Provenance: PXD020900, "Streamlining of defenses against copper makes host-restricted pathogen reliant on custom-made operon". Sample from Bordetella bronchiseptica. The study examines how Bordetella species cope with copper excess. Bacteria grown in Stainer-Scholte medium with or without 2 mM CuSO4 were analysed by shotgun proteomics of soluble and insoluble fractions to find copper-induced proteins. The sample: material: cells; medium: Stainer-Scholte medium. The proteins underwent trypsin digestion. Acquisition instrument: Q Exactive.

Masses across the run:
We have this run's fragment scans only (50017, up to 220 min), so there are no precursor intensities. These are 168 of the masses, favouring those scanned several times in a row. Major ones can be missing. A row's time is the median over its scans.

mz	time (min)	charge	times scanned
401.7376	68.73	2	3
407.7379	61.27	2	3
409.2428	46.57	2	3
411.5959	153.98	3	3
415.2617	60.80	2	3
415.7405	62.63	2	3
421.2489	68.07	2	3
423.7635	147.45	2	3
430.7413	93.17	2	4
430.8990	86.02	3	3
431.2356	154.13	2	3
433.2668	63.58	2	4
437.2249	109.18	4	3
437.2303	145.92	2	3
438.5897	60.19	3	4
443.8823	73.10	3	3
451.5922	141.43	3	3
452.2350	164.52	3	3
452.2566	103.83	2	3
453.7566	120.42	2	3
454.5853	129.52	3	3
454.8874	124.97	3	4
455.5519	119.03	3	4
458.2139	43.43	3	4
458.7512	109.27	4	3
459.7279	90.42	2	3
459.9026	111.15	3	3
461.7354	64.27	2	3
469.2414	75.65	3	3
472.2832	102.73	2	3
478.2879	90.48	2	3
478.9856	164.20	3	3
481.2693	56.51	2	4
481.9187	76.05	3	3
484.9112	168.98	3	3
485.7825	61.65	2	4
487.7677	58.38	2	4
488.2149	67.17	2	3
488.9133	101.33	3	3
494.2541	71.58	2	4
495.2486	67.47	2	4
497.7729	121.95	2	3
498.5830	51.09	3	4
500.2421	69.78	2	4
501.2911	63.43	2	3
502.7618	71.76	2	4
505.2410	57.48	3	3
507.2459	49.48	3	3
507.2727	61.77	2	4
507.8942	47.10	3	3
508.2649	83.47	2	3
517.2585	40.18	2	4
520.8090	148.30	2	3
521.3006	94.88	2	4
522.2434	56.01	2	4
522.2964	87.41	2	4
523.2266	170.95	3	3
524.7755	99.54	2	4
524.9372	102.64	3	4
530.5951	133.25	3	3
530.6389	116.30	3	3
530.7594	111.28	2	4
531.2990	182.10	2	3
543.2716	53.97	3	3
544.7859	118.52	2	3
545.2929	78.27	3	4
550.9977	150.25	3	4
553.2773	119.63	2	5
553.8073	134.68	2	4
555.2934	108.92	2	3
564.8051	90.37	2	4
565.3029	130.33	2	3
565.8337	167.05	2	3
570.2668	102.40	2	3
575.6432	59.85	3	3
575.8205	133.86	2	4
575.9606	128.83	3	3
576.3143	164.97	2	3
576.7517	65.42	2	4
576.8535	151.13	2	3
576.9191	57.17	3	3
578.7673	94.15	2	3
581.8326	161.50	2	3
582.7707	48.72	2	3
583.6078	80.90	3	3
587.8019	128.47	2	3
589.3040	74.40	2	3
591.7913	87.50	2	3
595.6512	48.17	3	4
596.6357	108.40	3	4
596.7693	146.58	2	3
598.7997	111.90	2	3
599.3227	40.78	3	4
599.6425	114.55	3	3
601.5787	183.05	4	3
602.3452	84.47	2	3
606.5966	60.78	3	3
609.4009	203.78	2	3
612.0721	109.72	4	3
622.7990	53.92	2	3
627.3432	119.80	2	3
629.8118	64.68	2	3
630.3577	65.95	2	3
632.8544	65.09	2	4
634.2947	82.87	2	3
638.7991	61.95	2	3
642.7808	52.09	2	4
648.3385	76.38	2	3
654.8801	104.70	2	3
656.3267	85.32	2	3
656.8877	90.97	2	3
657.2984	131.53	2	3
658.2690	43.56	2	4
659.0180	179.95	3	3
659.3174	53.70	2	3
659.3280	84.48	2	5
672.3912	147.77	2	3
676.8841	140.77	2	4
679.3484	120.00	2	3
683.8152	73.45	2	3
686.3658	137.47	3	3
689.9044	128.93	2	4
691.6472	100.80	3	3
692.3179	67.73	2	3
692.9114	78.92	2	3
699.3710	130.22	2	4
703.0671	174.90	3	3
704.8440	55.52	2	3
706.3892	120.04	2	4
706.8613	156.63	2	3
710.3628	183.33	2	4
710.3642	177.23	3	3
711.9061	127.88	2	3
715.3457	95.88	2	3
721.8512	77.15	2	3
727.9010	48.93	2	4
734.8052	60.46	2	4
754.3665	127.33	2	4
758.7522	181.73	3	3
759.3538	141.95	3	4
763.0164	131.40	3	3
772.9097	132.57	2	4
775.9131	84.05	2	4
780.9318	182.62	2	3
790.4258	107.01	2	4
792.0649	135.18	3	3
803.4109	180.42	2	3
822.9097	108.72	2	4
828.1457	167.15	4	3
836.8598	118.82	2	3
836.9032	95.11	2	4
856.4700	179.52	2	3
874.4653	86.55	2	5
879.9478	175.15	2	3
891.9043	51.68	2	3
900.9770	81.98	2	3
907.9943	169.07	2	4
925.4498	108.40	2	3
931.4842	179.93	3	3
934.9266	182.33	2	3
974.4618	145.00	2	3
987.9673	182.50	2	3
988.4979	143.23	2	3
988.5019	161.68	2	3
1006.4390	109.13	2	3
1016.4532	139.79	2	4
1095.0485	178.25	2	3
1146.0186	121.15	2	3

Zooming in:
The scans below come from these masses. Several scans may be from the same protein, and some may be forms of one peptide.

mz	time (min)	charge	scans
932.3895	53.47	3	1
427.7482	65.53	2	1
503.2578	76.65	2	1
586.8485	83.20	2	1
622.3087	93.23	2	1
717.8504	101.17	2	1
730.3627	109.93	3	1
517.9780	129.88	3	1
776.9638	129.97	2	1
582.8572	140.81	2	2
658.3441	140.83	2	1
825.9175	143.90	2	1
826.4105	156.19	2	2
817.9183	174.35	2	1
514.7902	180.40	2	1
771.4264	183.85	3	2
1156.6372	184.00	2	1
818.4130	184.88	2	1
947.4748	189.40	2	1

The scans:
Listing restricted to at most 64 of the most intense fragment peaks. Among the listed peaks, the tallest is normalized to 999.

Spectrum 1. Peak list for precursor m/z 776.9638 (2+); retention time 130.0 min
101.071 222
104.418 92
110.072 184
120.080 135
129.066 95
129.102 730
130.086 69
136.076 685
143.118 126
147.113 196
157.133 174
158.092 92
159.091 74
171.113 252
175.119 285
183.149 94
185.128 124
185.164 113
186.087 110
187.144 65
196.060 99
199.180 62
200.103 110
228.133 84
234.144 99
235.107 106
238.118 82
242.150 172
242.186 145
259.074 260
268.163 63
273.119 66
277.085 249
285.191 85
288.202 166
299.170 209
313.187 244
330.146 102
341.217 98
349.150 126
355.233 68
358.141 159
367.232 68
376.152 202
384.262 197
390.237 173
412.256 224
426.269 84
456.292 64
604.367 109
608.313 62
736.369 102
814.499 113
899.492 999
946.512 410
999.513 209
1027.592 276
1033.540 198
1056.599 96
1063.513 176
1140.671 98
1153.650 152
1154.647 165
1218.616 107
Proposed peptides: {"VAAGLLKPSAGVAELR via the M+1 peak": 0.99}
From: ABC transporter, ATP-binding protein (L490_0929, A0ABR4RHD9)
Ion assignments:
a2 143.12
y1-NH3 158.09
b2 171.11
y1 175.12
internal AAG 200.10
internal AGV 228.13
b3 242.15
y2 288.20
b4 299.17
internal KPS 313.19
internal AGLL 355.23
b8-NH3++ 367.23
a5 384.26
b5 412.26
internal LKPS 426.27
y9 899.49
y10 1027.59
y11 1140.67

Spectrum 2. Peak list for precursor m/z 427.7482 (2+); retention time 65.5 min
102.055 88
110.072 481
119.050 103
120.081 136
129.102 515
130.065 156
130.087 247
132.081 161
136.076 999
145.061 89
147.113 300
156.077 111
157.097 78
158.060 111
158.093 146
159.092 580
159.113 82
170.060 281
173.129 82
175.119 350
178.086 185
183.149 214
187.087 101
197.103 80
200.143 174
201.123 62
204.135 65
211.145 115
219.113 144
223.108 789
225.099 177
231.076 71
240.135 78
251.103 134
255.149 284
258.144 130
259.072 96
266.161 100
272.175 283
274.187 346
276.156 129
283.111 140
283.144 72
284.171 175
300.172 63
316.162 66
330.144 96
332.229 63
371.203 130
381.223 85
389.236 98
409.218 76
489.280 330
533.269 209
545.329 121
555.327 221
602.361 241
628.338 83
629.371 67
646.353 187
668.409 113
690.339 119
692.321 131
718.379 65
Proposed peptides: {"WLALSHK": 0.99}
From: Type I secretion outer membrane protein, TolC family (L490_0946, A0ABR4RHT0)
Ion assignments:
imm H 110.07
y1-H2O 129.10
y1-NH3 130.09
y1 147.11
imm W 159.09
y2-H2O 266.16
a2 272.18
y2 284.17
b2 300.17
b3 371.20
internal ALSH 409.22
y5 555.33
y6 668.41

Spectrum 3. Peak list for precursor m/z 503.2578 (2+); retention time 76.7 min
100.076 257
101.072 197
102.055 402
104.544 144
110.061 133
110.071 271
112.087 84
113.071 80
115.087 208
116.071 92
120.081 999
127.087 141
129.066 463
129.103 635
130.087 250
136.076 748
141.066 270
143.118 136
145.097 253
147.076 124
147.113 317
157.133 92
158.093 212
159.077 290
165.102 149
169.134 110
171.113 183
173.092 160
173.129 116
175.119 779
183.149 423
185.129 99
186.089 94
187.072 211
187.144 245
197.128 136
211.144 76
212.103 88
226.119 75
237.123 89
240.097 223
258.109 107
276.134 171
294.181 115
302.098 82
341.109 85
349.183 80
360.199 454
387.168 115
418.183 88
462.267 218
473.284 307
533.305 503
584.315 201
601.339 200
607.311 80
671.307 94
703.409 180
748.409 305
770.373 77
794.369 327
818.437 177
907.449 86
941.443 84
Proposed peptides: {"EQFQIGQR": 0.99}
From: Type I secretion outer membrane protein, TolC family (L490_0946, A0ABR4RHT0)
Ion assignments:
imm Q 101.07
a1 102.06
imm R-NH3 112.09
imm F 120.08
y1-NH3 158.09
y1 175.12
b2-H2O 240.10
b2 258.11
y3 360.20
b3-H2O 387.17
y4 473.28
y5-NH3 584.32
y5 601.34
y6 748.41

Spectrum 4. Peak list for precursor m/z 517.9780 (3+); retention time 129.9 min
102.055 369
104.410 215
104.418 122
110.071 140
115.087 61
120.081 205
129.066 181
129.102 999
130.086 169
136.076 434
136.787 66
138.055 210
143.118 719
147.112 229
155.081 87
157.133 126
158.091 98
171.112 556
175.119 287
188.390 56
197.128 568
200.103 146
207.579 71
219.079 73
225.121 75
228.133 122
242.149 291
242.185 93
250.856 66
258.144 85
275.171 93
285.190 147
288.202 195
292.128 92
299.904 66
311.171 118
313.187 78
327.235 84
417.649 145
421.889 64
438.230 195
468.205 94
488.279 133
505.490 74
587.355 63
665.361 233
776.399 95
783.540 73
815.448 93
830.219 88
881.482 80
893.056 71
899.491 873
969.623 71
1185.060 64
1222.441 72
Proposed peptides: {"VAAGLLKPSAGVAELR": 0.90}
From: ABC transporter, ATP-binding protein (L490_0929, A0ABR4RHD9)
Ion assignments:
imm E 102.06
a2 143.12
y1-NH3 158.09
b2 171.11
y1 175.12
internal AAG 200.10
internal AGV 228.13
b3 242.15
y2 288.20
internal KPS 313.19
y4 488.28
y5 587.36
y9-H2O 881.48
y9 899.49

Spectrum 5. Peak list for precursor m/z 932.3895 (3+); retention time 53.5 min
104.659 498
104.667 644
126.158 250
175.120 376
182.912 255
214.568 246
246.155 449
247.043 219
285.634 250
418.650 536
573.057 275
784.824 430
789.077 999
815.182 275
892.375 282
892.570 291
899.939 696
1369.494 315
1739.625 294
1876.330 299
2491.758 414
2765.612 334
Proposed peptides: no confident match

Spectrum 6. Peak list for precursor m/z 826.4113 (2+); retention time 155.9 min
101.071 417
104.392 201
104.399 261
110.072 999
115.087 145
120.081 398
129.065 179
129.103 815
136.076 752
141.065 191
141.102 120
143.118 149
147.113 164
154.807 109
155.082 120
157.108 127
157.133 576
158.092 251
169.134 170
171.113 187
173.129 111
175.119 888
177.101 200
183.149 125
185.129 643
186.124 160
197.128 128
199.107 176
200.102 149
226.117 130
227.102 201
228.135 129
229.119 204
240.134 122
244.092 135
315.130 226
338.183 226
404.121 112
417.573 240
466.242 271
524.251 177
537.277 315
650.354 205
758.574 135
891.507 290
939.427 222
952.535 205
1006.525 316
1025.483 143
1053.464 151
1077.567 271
Proposed peptides: {"ALAN[Deamidated]GM[Oxidation]ADLQLAQYR": 0.85, "other": 0.15}
From: Type I secretion outer membrane protein, TolC family (L490_0946, A0ABR4RHT0)
Ion assignments:
imm Q 101.07
imm Y 136.08
y1-H2O 157.11
a2 157.13
y1-NH3 158.09
y1 175.12
b2 185.13
internal AN[Deamidated]G 244.09
y2 338.18
y3 466.24
y4 537.28
y5 650.35
y7 891.51
y8 1006.53
y9 1077.57

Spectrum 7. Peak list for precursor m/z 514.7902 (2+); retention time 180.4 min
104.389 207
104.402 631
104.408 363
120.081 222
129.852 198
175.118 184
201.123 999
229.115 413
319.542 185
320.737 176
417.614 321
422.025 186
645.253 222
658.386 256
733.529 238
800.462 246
Proposed peptides: {"DLAAELGIAR": 0.65, "other": 0.35}
From: Transcriptional regulator, GntR family (L490_1589, A0ABR4RDY2), if the peptide is right
Ion assignments:
y1 175.12
a2 201.12
b2 229.12
y6 658.39
y8 800.46

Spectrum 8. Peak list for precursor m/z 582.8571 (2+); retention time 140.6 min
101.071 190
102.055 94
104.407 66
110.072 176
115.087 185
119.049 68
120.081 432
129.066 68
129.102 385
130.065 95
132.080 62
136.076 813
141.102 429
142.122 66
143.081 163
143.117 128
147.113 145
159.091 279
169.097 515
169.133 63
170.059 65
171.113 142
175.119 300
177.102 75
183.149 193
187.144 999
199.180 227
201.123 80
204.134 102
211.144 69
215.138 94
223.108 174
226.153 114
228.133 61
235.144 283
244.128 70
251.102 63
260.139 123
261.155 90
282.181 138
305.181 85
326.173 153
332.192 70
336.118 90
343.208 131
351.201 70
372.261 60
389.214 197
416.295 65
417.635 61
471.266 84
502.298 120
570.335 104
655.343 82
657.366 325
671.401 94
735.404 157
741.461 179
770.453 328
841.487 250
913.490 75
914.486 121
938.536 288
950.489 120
Proposed peptides: {"ILPALSVQPAR": 0.99}
From: Type I secretion outer membrane protein, TolC family (L490_0946, A0ABR4RHT0)
Ion assignments:
imm Q 101.07
y1 175.12
a2 199.18
y3 343.21
y4 471.27
y5 570.34
y6 657.37
y7 770.45
y8 841.49
y9 938.54
Likely co-fragmented peptide: TIGDYIIGAGGK (2+, m/z 582.82): y1 147.11, y2 204.13, b2 215.14, y3 261.16, y4 332.19, y5 389.21, y6 502.30, y10 950.49

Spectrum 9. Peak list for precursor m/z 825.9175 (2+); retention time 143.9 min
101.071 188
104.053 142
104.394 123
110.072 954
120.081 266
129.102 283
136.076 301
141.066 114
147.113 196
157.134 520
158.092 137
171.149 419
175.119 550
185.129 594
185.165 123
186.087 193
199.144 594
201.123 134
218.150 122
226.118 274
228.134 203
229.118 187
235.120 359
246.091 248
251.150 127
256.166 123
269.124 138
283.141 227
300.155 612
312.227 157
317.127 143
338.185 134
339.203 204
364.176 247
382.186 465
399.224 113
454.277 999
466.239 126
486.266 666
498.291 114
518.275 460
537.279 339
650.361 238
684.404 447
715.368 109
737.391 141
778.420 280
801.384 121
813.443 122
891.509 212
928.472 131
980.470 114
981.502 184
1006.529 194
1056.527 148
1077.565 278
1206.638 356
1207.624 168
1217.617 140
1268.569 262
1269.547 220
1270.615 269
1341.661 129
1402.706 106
Against scan 6, the neutral mass is about 0.99 Da lighter. The peaks in common include scan 6's y1, y2, y3, y4, y5, y7, y8 and y9.
Proposed peptides: {"ALANGM[Oxidation]ADLQLAQYR": 0.99}
From: Type I secretion outer membrane protein, TolC family (L490_0946, A0ABR4RHT0)
Ion assignments:
imm Q 101.07
imm M 104.05
imm Y 136.08
a2 157.13
y1-NH3 158.09
y1 175.12
b2 185.13
b3 256.17
internal ADL 300.16
y2 338.19
y3 466.24
y4 537.28
y5 650.36
y6 778.42
y7 891.51
y8 1006.53
y9 1077.57
y13-CH4SO 1402.71

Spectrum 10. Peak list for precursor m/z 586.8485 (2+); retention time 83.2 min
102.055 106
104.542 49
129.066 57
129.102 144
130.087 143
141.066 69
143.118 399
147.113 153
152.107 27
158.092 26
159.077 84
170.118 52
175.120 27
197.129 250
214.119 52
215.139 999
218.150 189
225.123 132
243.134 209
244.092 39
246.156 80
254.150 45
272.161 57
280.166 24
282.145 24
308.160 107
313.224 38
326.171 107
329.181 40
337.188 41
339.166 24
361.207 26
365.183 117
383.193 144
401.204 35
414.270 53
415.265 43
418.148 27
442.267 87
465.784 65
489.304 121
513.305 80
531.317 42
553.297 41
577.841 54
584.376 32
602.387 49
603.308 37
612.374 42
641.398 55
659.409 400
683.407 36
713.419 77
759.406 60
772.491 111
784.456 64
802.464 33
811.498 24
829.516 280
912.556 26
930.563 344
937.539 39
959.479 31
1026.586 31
Proposed peptides: {"LDATLGRWLK": 0.35, "SKVVVEAELAK": 0.05, "other": 0.60}
From: PF04465 domain protein (L490_0669, A0ABR4RGI6), if the peptide is right
Ion assignments (first sequence):
y1-H2O 129.10
y1-NH3 130.09
y1 147.11
a3 272.16
b3-H2O 282.15
b4-H2O 383.19
b4 401.20
b6-H2O 553.30
p-H2O++ 577.84
y4-H2O 584.38
y4 602.39
y5 659.41
y6 772.49
b9 1026.59

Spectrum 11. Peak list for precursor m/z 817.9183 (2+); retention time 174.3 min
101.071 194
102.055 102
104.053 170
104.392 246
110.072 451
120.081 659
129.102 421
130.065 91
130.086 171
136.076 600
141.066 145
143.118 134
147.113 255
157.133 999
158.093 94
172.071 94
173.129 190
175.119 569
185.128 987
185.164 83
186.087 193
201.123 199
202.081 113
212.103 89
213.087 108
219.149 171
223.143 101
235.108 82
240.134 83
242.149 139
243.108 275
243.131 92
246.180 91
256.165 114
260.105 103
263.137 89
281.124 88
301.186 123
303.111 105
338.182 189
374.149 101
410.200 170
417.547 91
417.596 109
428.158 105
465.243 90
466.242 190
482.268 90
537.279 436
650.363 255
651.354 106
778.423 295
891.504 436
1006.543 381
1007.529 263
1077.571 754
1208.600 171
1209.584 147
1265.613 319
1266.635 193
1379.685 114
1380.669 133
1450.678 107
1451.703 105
Compared with scan 9, the neutral mass is about 16.00 Da lighter. The peaks in common include that scan's y2, y3, y4, y5, y6, y7, y8 and y9.
Proposed peptides: {"ALANGMADLQLAQYR": 0.99}
From: Type I secretion outer membrane protein, TolC family (L490_0946, A0ABR4RHT0)
Ion assignments:
imm Q 101.07
imm M 104.05
imm Y 136.08
a2 157.13
y1-NH3 158.09
internal NG 172.07
y1 175.12
b2 185.13
internal AN 186.09
internal LQ 242.15
internal ANG 243.11
b3 256.17
internal GMA 260.11
internal NGM 303.11
y2 338.18
internal ANGM 374.15
b5-NH3 410.20
y3 466.24
y4 537.28
y5 650.36
y6 778.42
y7 891.50
y8 1006.54
y9 1077.57
y10 1208.60
y12 1379.69

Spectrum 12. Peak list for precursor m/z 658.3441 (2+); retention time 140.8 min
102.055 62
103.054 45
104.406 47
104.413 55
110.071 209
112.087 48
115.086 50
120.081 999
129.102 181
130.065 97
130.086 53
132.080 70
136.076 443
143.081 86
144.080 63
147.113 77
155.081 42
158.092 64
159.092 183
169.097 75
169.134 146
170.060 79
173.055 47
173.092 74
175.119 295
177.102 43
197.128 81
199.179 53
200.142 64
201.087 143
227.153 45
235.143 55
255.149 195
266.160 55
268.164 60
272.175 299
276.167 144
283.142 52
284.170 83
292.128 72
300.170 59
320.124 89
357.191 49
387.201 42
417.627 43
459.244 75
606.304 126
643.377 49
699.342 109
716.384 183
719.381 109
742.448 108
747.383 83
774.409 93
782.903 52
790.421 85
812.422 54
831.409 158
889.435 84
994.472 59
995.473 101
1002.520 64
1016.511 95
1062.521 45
Proposed peptides: {"WLGFINSDVHK": 0.85, "other": 0.15}
From: Glutathione S-transferase (gst, A0ABR4RJA4)
Ion assignments:
imm H 110.07
imm F 120.08
y1-H2O 129.10
y1-NH3 130.09
y1 147.11
imm W 159.09
y2-H2O 266.16
a2 272.18
y2 284.17
b2 300.17
b3 357.19
y6 699.34
y7 812.42
y9 1016.51
Likely co-fragmented peptide: DGFYDGTVFHR (2+, m/z 657.30): b2 173.06, y1 175.12, b3 320.12, y3 459.24, y6 716.38, y7 831.41, y8 994.47

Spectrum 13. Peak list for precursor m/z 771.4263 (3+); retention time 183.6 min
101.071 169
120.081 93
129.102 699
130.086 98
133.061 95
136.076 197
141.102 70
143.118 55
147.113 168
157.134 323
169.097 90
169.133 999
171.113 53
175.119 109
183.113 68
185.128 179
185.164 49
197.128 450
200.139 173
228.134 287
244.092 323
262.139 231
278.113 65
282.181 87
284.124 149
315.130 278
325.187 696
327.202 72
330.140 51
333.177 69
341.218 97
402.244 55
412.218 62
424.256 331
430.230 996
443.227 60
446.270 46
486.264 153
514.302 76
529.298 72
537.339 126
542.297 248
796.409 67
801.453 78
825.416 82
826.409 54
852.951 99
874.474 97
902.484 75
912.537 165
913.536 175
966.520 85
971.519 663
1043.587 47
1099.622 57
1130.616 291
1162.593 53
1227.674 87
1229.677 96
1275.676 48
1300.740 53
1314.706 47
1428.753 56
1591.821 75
Proposed peptides: {"LAPVQVIYNSGAKPPTFVPADK": 0.99}
From: Type I secretion outer membrane protein, TolC family (L490_0946, A0ABR4RHT0)
Ion assignments:
imm Q 101.07
imm F 120.08
y1-H2O 129.10
y1-NH3 130.09
imm Y 136.08
y1 147.11
a2 157.13
b2 185.13
y2 262.14
b3 282.18
internal PAD 284.12
internal PVQ 325.19
internal VQV 327.20
internal NSGA 330.14
y3 333.18
internal QVI 341.22
y4-H2O 412.22
internal PVQV 424.26
y4 430.23
internal PPTF 443.23
y9++ 486.26
y5 529.30
internal PVQVI 537.34
internal PPTFV 542.30
y15++ 796.41
y16++ 852.95
y8 874.47
y17++ 902.48
y18++ 966.52
y9 971.52
y10 1099.62
y12 1227.67
y13 1314.71
y14 1428.75
y15 1591.82
Likely co-fragmented peptide: DQAVSELNQLTGIR (2+, m/z 772.41): y1 175.12, b2 244.09, b3 315.13, y4 446.27, y7 801.45, y9 1043.59, y10 1130.62, y11 1229.68

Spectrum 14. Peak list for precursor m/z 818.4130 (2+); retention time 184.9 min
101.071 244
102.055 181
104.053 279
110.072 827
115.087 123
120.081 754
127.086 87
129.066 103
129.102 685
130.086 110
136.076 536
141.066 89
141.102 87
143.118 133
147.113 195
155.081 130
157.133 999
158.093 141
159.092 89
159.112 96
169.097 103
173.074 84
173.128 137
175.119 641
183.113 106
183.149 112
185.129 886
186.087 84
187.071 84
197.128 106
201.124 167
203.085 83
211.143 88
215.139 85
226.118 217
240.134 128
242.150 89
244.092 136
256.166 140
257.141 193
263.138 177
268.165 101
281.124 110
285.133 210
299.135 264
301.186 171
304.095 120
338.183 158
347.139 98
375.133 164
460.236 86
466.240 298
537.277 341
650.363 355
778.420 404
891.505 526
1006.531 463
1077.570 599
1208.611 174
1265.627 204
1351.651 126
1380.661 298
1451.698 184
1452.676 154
Compared with scan 11, this peptide measures about 0.99 Da heavier. Recurring here: scan 11's y3, y4, y5, y6, y7, y8, y9 and y10. Moved by the same mass: that scan's y12 to 1380.66.
Proposed peptides: {"ALAN[Deamidated]GMADLQLAQYR": 0.99}
From: Type I secretion outer membrane protein, TolC family (L490_0946, A0ABR4RHT0)
Ion assignments:
imm Q 101.07
imm M 104.05
imm Y 136.08
a2 157.13
y1-NH3 158.09
y1 175.12
b2 185.13
internal AN[Deamidated] 187.07
internal MA 203.09
internal LQ 242.15
internal AN[Deamidated]G 244.09
b3 256.17
internal N[Deamidated]GM 304.10
y2 338.18
internal AN[Deamidated]GM 375.13
y3 466.24
y4 537.28
y5 650.36
y6 778.42
y7 891.51
y8 1006.53
y9 1077.57
y10 1208.61
y11 1265.63
y12 1380.66
y13 1451.70

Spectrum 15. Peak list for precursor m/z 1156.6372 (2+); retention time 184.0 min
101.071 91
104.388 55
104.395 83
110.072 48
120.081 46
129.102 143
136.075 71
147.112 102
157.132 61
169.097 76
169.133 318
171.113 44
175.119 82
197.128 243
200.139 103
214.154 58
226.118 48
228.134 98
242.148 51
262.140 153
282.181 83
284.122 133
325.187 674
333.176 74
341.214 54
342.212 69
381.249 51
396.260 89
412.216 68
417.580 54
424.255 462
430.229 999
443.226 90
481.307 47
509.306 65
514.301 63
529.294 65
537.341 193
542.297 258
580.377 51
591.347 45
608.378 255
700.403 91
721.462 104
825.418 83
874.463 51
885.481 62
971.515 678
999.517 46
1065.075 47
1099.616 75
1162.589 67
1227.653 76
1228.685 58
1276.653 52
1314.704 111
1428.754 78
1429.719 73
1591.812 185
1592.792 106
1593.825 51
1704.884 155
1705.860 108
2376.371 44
The same neutral mass as scan 13, at another charge and at about the same time. Shared peaks include that scan's y5, y8, y9, y10, y12, y13, y14 and y15.
Proposed peptides: {"LAPVQVIYNSGAKPPTFVPADK": 0.99}
From: Type I secretion outer membrane protein, TolC family (L490_0946, A0ABR4RHT0)
Ion assignments:
imm Q 101.07
imm F 120.08
y1-H2O 129.10
imm Y 136.08
y1 147.11
a2 157.13
internal AP 169.10
internal PV-CO 169.13
internal PV 197.13
internal AK 200.14
internal VQ 228.13
y2 262.14
b3 282.18
internal PAD 284.12
internal PVQ 325.19
y3 333.18
b4 381.25
y4-H2O 412.22
internal PVQV 424.26
y4 430.23
internal PPTF 443.23
b5 509.31
y5 529.29
internal PVQVI 537.34
internal PPTFV 542.30
a6 580.38
b6-NH3 591.35
b6 608.38
internal PVQVIY 700.40
b7 721.46
y8 874.46
y9 971.52
y10 1099.62
y12 1227.65
y13 1314.70
y14 1428.75
y15 1591.81
y16 1704.88

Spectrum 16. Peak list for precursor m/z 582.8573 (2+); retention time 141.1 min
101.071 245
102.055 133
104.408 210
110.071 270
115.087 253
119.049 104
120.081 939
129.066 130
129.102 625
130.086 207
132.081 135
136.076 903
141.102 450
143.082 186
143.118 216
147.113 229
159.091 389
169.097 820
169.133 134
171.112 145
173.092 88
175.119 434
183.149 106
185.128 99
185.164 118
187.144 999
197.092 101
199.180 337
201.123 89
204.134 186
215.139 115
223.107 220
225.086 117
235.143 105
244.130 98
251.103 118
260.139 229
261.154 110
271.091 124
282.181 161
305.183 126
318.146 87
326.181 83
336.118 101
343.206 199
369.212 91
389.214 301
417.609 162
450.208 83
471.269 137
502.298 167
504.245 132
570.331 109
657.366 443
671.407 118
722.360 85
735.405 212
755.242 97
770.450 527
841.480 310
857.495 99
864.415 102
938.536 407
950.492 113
The same precursor as scan 8. Recurring here: scan 8's y1, y3, y4, y5, y6, y7, y8 and y9.
Proposed peptides: {"ILPALSVQPAR": 0.99}
From: Type I secretion outer membrane protein, TolC family (L490_0946, A0ABR4RHT0)
Ion assignments:
imm Q 101.07
y1 175.12
a2 199.18
y3-NH3 326.18
y3 343.21
y4 471.27
y5 570.33
y6 657.37
y7 770.45
y8 841.48
y9 938.54

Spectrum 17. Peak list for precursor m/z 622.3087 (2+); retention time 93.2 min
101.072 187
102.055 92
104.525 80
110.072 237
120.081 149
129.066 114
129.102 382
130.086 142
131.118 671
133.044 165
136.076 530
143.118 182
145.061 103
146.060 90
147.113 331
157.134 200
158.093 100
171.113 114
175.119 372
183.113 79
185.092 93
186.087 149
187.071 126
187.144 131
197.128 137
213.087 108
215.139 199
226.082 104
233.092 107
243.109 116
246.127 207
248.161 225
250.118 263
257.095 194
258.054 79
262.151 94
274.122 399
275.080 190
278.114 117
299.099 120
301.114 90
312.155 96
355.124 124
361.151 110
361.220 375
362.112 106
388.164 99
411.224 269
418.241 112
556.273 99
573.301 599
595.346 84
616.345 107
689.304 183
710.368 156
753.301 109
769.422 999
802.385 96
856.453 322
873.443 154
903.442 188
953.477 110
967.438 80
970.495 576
Proposed peptides: {"LC[Carbamidomethyl]NSPVPDVSR": 0.99}
From: Type I secretion outer membrane protein, TolC family (L490_0946, A0ABR4RHT0)
Ion assignments:
imm C(cam) 133.04
y1-NH3 158.09
y1 175.12
a2 246.13
y2 262.15
b2 274.12
internal VPD 312.16
y3 361.22
internal C[Carbamidomethyl]NS 362.11
b3 388.16
internal VPDV 411.22
y5-NH3 556.27
y5 573.30
y7 769.42
y8 856.45
y9-NH3 953.48
y9 970.50

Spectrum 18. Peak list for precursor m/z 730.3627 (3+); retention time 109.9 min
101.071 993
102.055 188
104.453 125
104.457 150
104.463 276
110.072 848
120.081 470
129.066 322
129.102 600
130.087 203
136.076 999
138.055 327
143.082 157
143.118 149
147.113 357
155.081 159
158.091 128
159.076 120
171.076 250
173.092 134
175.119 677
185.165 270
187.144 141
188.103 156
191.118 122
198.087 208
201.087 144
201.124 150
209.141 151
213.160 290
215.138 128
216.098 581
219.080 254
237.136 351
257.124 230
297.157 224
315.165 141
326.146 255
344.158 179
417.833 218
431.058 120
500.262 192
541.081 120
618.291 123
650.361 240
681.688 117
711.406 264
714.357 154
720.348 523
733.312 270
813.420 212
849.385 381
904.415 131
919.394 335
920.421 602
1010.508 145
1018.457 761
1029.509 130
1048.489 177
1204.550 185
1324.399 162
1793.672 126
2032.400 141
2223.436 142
Proposed peptides: {"NTVVHVYSQLQAEGYTHSR": 0.99}
From: Transcriptional regulator, GntR family (L490_1589, A0ABR4RDY2)
Ion assignments:
imm Q 101.07
imm E 102.06
imm H 110.07
imm Y 136.08
y1-NH3 158.09
y1 175.12
a2 188.10
b2-H2O 198.09
b2 216.10
b3-H2O 297.16
b3 315.17
internal THS 326.15
y4 500.26
b6 650.36
y6 720.35
b7 813.42
y7 849.39
y8 920.42
b9-H2O 1010.51
y18-NH3++ 1029.51
y9 1048.49

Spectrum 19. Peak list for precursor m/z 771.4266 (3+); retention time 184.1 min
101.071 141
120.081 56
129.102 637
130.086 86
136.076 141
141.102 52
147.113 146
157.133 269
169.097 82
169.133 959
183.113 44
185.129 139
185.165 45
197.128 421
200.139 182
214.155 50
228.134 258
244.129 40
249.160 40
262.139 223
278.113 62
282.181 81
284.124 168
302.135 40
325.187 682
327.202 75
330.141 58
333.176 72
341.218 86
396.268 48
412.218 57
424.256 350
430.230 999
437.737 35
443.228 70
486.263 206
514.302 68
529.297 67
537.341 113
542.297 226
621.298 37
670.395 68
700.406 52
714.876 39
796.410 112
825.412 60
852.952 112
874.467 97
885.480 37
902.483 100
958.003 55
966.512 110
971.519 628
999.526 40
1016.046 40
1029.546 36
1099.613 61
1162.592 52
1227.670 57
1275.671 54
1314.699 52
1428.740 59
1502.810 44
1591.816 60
The same precursor as scan 13. Shared peaks include that scan's y12, y13, y14, y15, y15++, y16++, y17++ and y18++.
Proposed peptides: {"LAPVQVIYNSGAKPPTFVPADK": 0.99}
From: Type I secretion outer membrane protein, TolC family (L490_0946, A0ABR4RHT0)
Ion assignments:
imm Q 101.07
imm F 120.08
y1-H2O 129.10
y1-NH3 130.09
imm Y 136.08
internal AP-CO 141.10
y1 147.11
a2 157.13
internal AP 169.10
internal PV-CO 169.13
b2 185.13
internal PV 197.13
internal AK 200.14
internal VQ 228.13
y2-H2O 244.13
y2 262.14
internal YN 278.11
b3 282.18
internal PAD 284.12
internal PVQ 325.19
internal VQV 327.20
internal NSGA 330.14
y3 333.18
internal QVI 341.22
y4-H2O 412.22
internal PVQV 424.26
y4 430.23
y8++ 437.74
internal PPTF 443.23
y9++ 486.26
y5 529.30
internal PVQVI 537.34
internal PPTFV 542.30
internal PVQVIY 700.41
y14++ 714.88
y15++ 796.41
y16++ 852.95
y8 874.47
y17++ 902.48
y18-NH3++ 958.00
y18++ 966.51
y9 971.52
y19++ 1016.05
y10 1099.61
y12 1227.67
y13 1314.70
y14 1428.74
y15 1591.82

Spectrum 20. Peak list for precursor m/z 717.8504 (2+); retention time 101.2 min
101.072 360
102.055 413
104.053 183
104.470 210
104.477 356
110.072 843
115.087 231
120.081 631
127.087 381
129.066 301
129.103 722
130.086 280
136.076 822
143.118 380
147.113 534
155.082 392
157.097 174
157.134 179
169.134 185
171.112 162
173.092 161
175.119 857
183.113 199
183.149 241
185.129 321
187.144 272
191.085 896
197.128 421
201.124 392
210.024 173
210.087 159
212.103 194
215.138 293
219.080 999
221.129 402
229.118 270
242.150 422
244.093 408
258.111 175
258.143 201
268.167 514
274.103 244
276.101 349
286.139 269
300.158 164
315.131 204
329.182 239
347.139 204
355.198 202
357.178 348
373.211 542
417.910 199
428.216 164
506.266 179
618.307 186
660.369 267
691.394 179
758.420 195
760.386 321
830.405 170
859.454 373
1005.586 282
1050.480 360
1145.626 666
Proposed peptides: unknown
Several fragments fit a peptide of similar m/z: M[Oxidation]AGAEVVAAASSPEK (2+, m/z 717.35): y1 147.11, b2 219.08, b3 276.10, b4 347.14, y3 373.21, y6 618.31, y8 760.39, y9 859.45

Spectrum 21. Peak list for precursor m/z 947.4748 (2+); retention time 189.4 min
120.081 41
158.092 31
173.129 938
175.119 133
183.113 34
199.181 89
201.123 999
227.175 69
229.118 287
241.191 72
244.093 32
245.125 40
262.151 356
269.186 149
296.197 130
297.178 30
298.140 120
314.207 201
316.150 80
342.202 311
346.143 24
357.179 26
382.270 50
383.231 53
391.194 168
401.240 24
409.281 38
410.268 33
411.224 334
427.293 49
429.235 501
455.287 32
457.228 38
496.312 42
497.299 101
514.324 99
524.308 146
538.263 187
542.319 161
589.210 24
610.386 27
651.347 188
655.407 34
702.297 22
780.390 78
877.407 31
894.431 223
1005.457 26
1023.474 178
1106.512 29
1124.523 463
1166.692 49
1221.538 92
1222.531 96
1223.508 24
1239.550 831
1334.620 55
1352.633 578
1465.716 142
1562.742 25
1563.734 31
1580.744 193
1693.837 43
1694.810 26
Proposed peptides: {"SLLDLLDTENELFESR": 0.99}
From: Type I secretion outer membrane protein, TolC family (L490_0946, A0ABR4RHT0)
Ion assignments:
imm F 120.08
y1-NH3 158.09
a2 173.13
y1 175.12
b2-H2O 183.11
internal LL-CO 199.18
b2 201.12
internal LL 227.18
internal LD 229.12
internal EN 244.09
y2-NH3 245.13
y2 262.15
b3-H2O 296.20
b3 314.21
internal LLD 342.20
internal NEL 357.18
y3 391.19
a4 401.24
b4-H2O 411.22
b4 429.24
internal LLDL 455.29
internal DLLD 457.23
a5 514.32
b5-H2O 524.31
y4 538.26
b5 542.32
y5 651.35
b6 655.41
y6 780.39
y7-NH3 877.41
y7 894.43
y8-H2O 1005.46
y8 1023.47
y9-H2O 1106.51
y9 1124.52
y10-H2O 1221.54
y10-NH3 1222.53
y10 1239.55
y11-H2O 1334.62
y11 1352.63
y12 1465.72
y13-H2O 1562.74
y13-H2O M+1 1563.73
y13 1580.74
y14 1693.84

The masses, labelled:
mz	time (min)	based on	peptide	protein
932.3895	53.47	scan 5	unknown	-
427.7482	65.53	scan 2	WLALSHK	Type I secretion outer membrane protein, TolC family (A0ABR4RHT0)
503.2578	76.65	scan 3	EQFQIGQR	Type I secretion outer membrane protein, TolC family (A0ABR4RHT0)
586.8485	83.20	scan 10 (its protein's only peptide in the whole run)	LDATLGRWLK (only a guess)	PF04465 domain protein (A0ABR4RGI6), if the peptide is right (rests on one peptide)
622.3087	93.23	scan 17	LC[Carbamidomethyl]NSPVPDVSR	Type I secretion outer membrane protein, TolC family (A0ABR4RHT0)
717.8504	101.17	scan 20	unknown	-
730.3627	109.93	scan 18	NTVVHVYSQLQAEGYTHSR	Transcriptional regulator, GntR family (A0ABR4RDY2)
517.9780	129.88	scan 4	VAAGLLKPSAGVAELR	ABC transporter, ATP-binding protein (A0ABR4RHD9)
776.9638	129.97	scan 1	VAAGLLKPSAGVAELR via the M+1 peak	ABC transporter, ATP-binding protein (A0ABR4RHD9)
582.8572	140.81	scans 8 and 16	ILPALSVQPAR	Type I secretion outer membrane protein, TolC family (A0ABR4RHT0)
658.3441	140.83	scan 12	WLGFINSDVHK	gst
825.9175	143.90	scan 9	ALANGM[Oxidation]ADLQLAQYR	Type I secretion outer membrane protein, TolC family (A0ABR4RHT0)
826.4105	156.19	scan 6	ALAN[Deamidated]GM[Oxidation]ADLQLAQYR	Type I secretion outer membrane protein, TolC family (A0ABR4RHT0)
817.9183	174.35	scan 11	ALANGMADLQLAQYR	Type I secretion outer membrane protein, TolC family (A0ABR4RHT0)
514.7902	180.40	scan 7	DLAAELGIAR (uncertain)	Transcriptional regulator, GntR family (A0ABR4RDY2), if the peptide is right
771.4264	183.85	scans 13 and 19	LAPVQVIYNSGAKPPTFVPADK	Type I secretion outer membrane protein, TolC family (A0ABR4RHT0)
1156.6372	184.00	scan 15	LAPVQVIYNSGAKPPTFVPADK	Type I secretion outer membrane protein, TolC family (A0ABR4RHT0)
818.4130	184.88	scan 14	ALAN[Deamidated]GMADLQLAQYR	Type I secretion outer membrane protein, TolC family (A0ABR4RHT0)
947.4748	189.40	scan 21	SLLDLLDTENELFESR	Type I secretion outer membrane protein, TolC family (A0ABR4RHT0)

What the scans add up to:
- Scans 2, 3, 6, 8, 9, 11, 13, 14, 15, 16, 17, 19 and 21: 7 peptides of Type I secretion outer membrane protein, TolC family (L490_0946, A0ABR4RHT0). These scans cover residues 378-401, 403-435 and 454-486 of its 489 residues.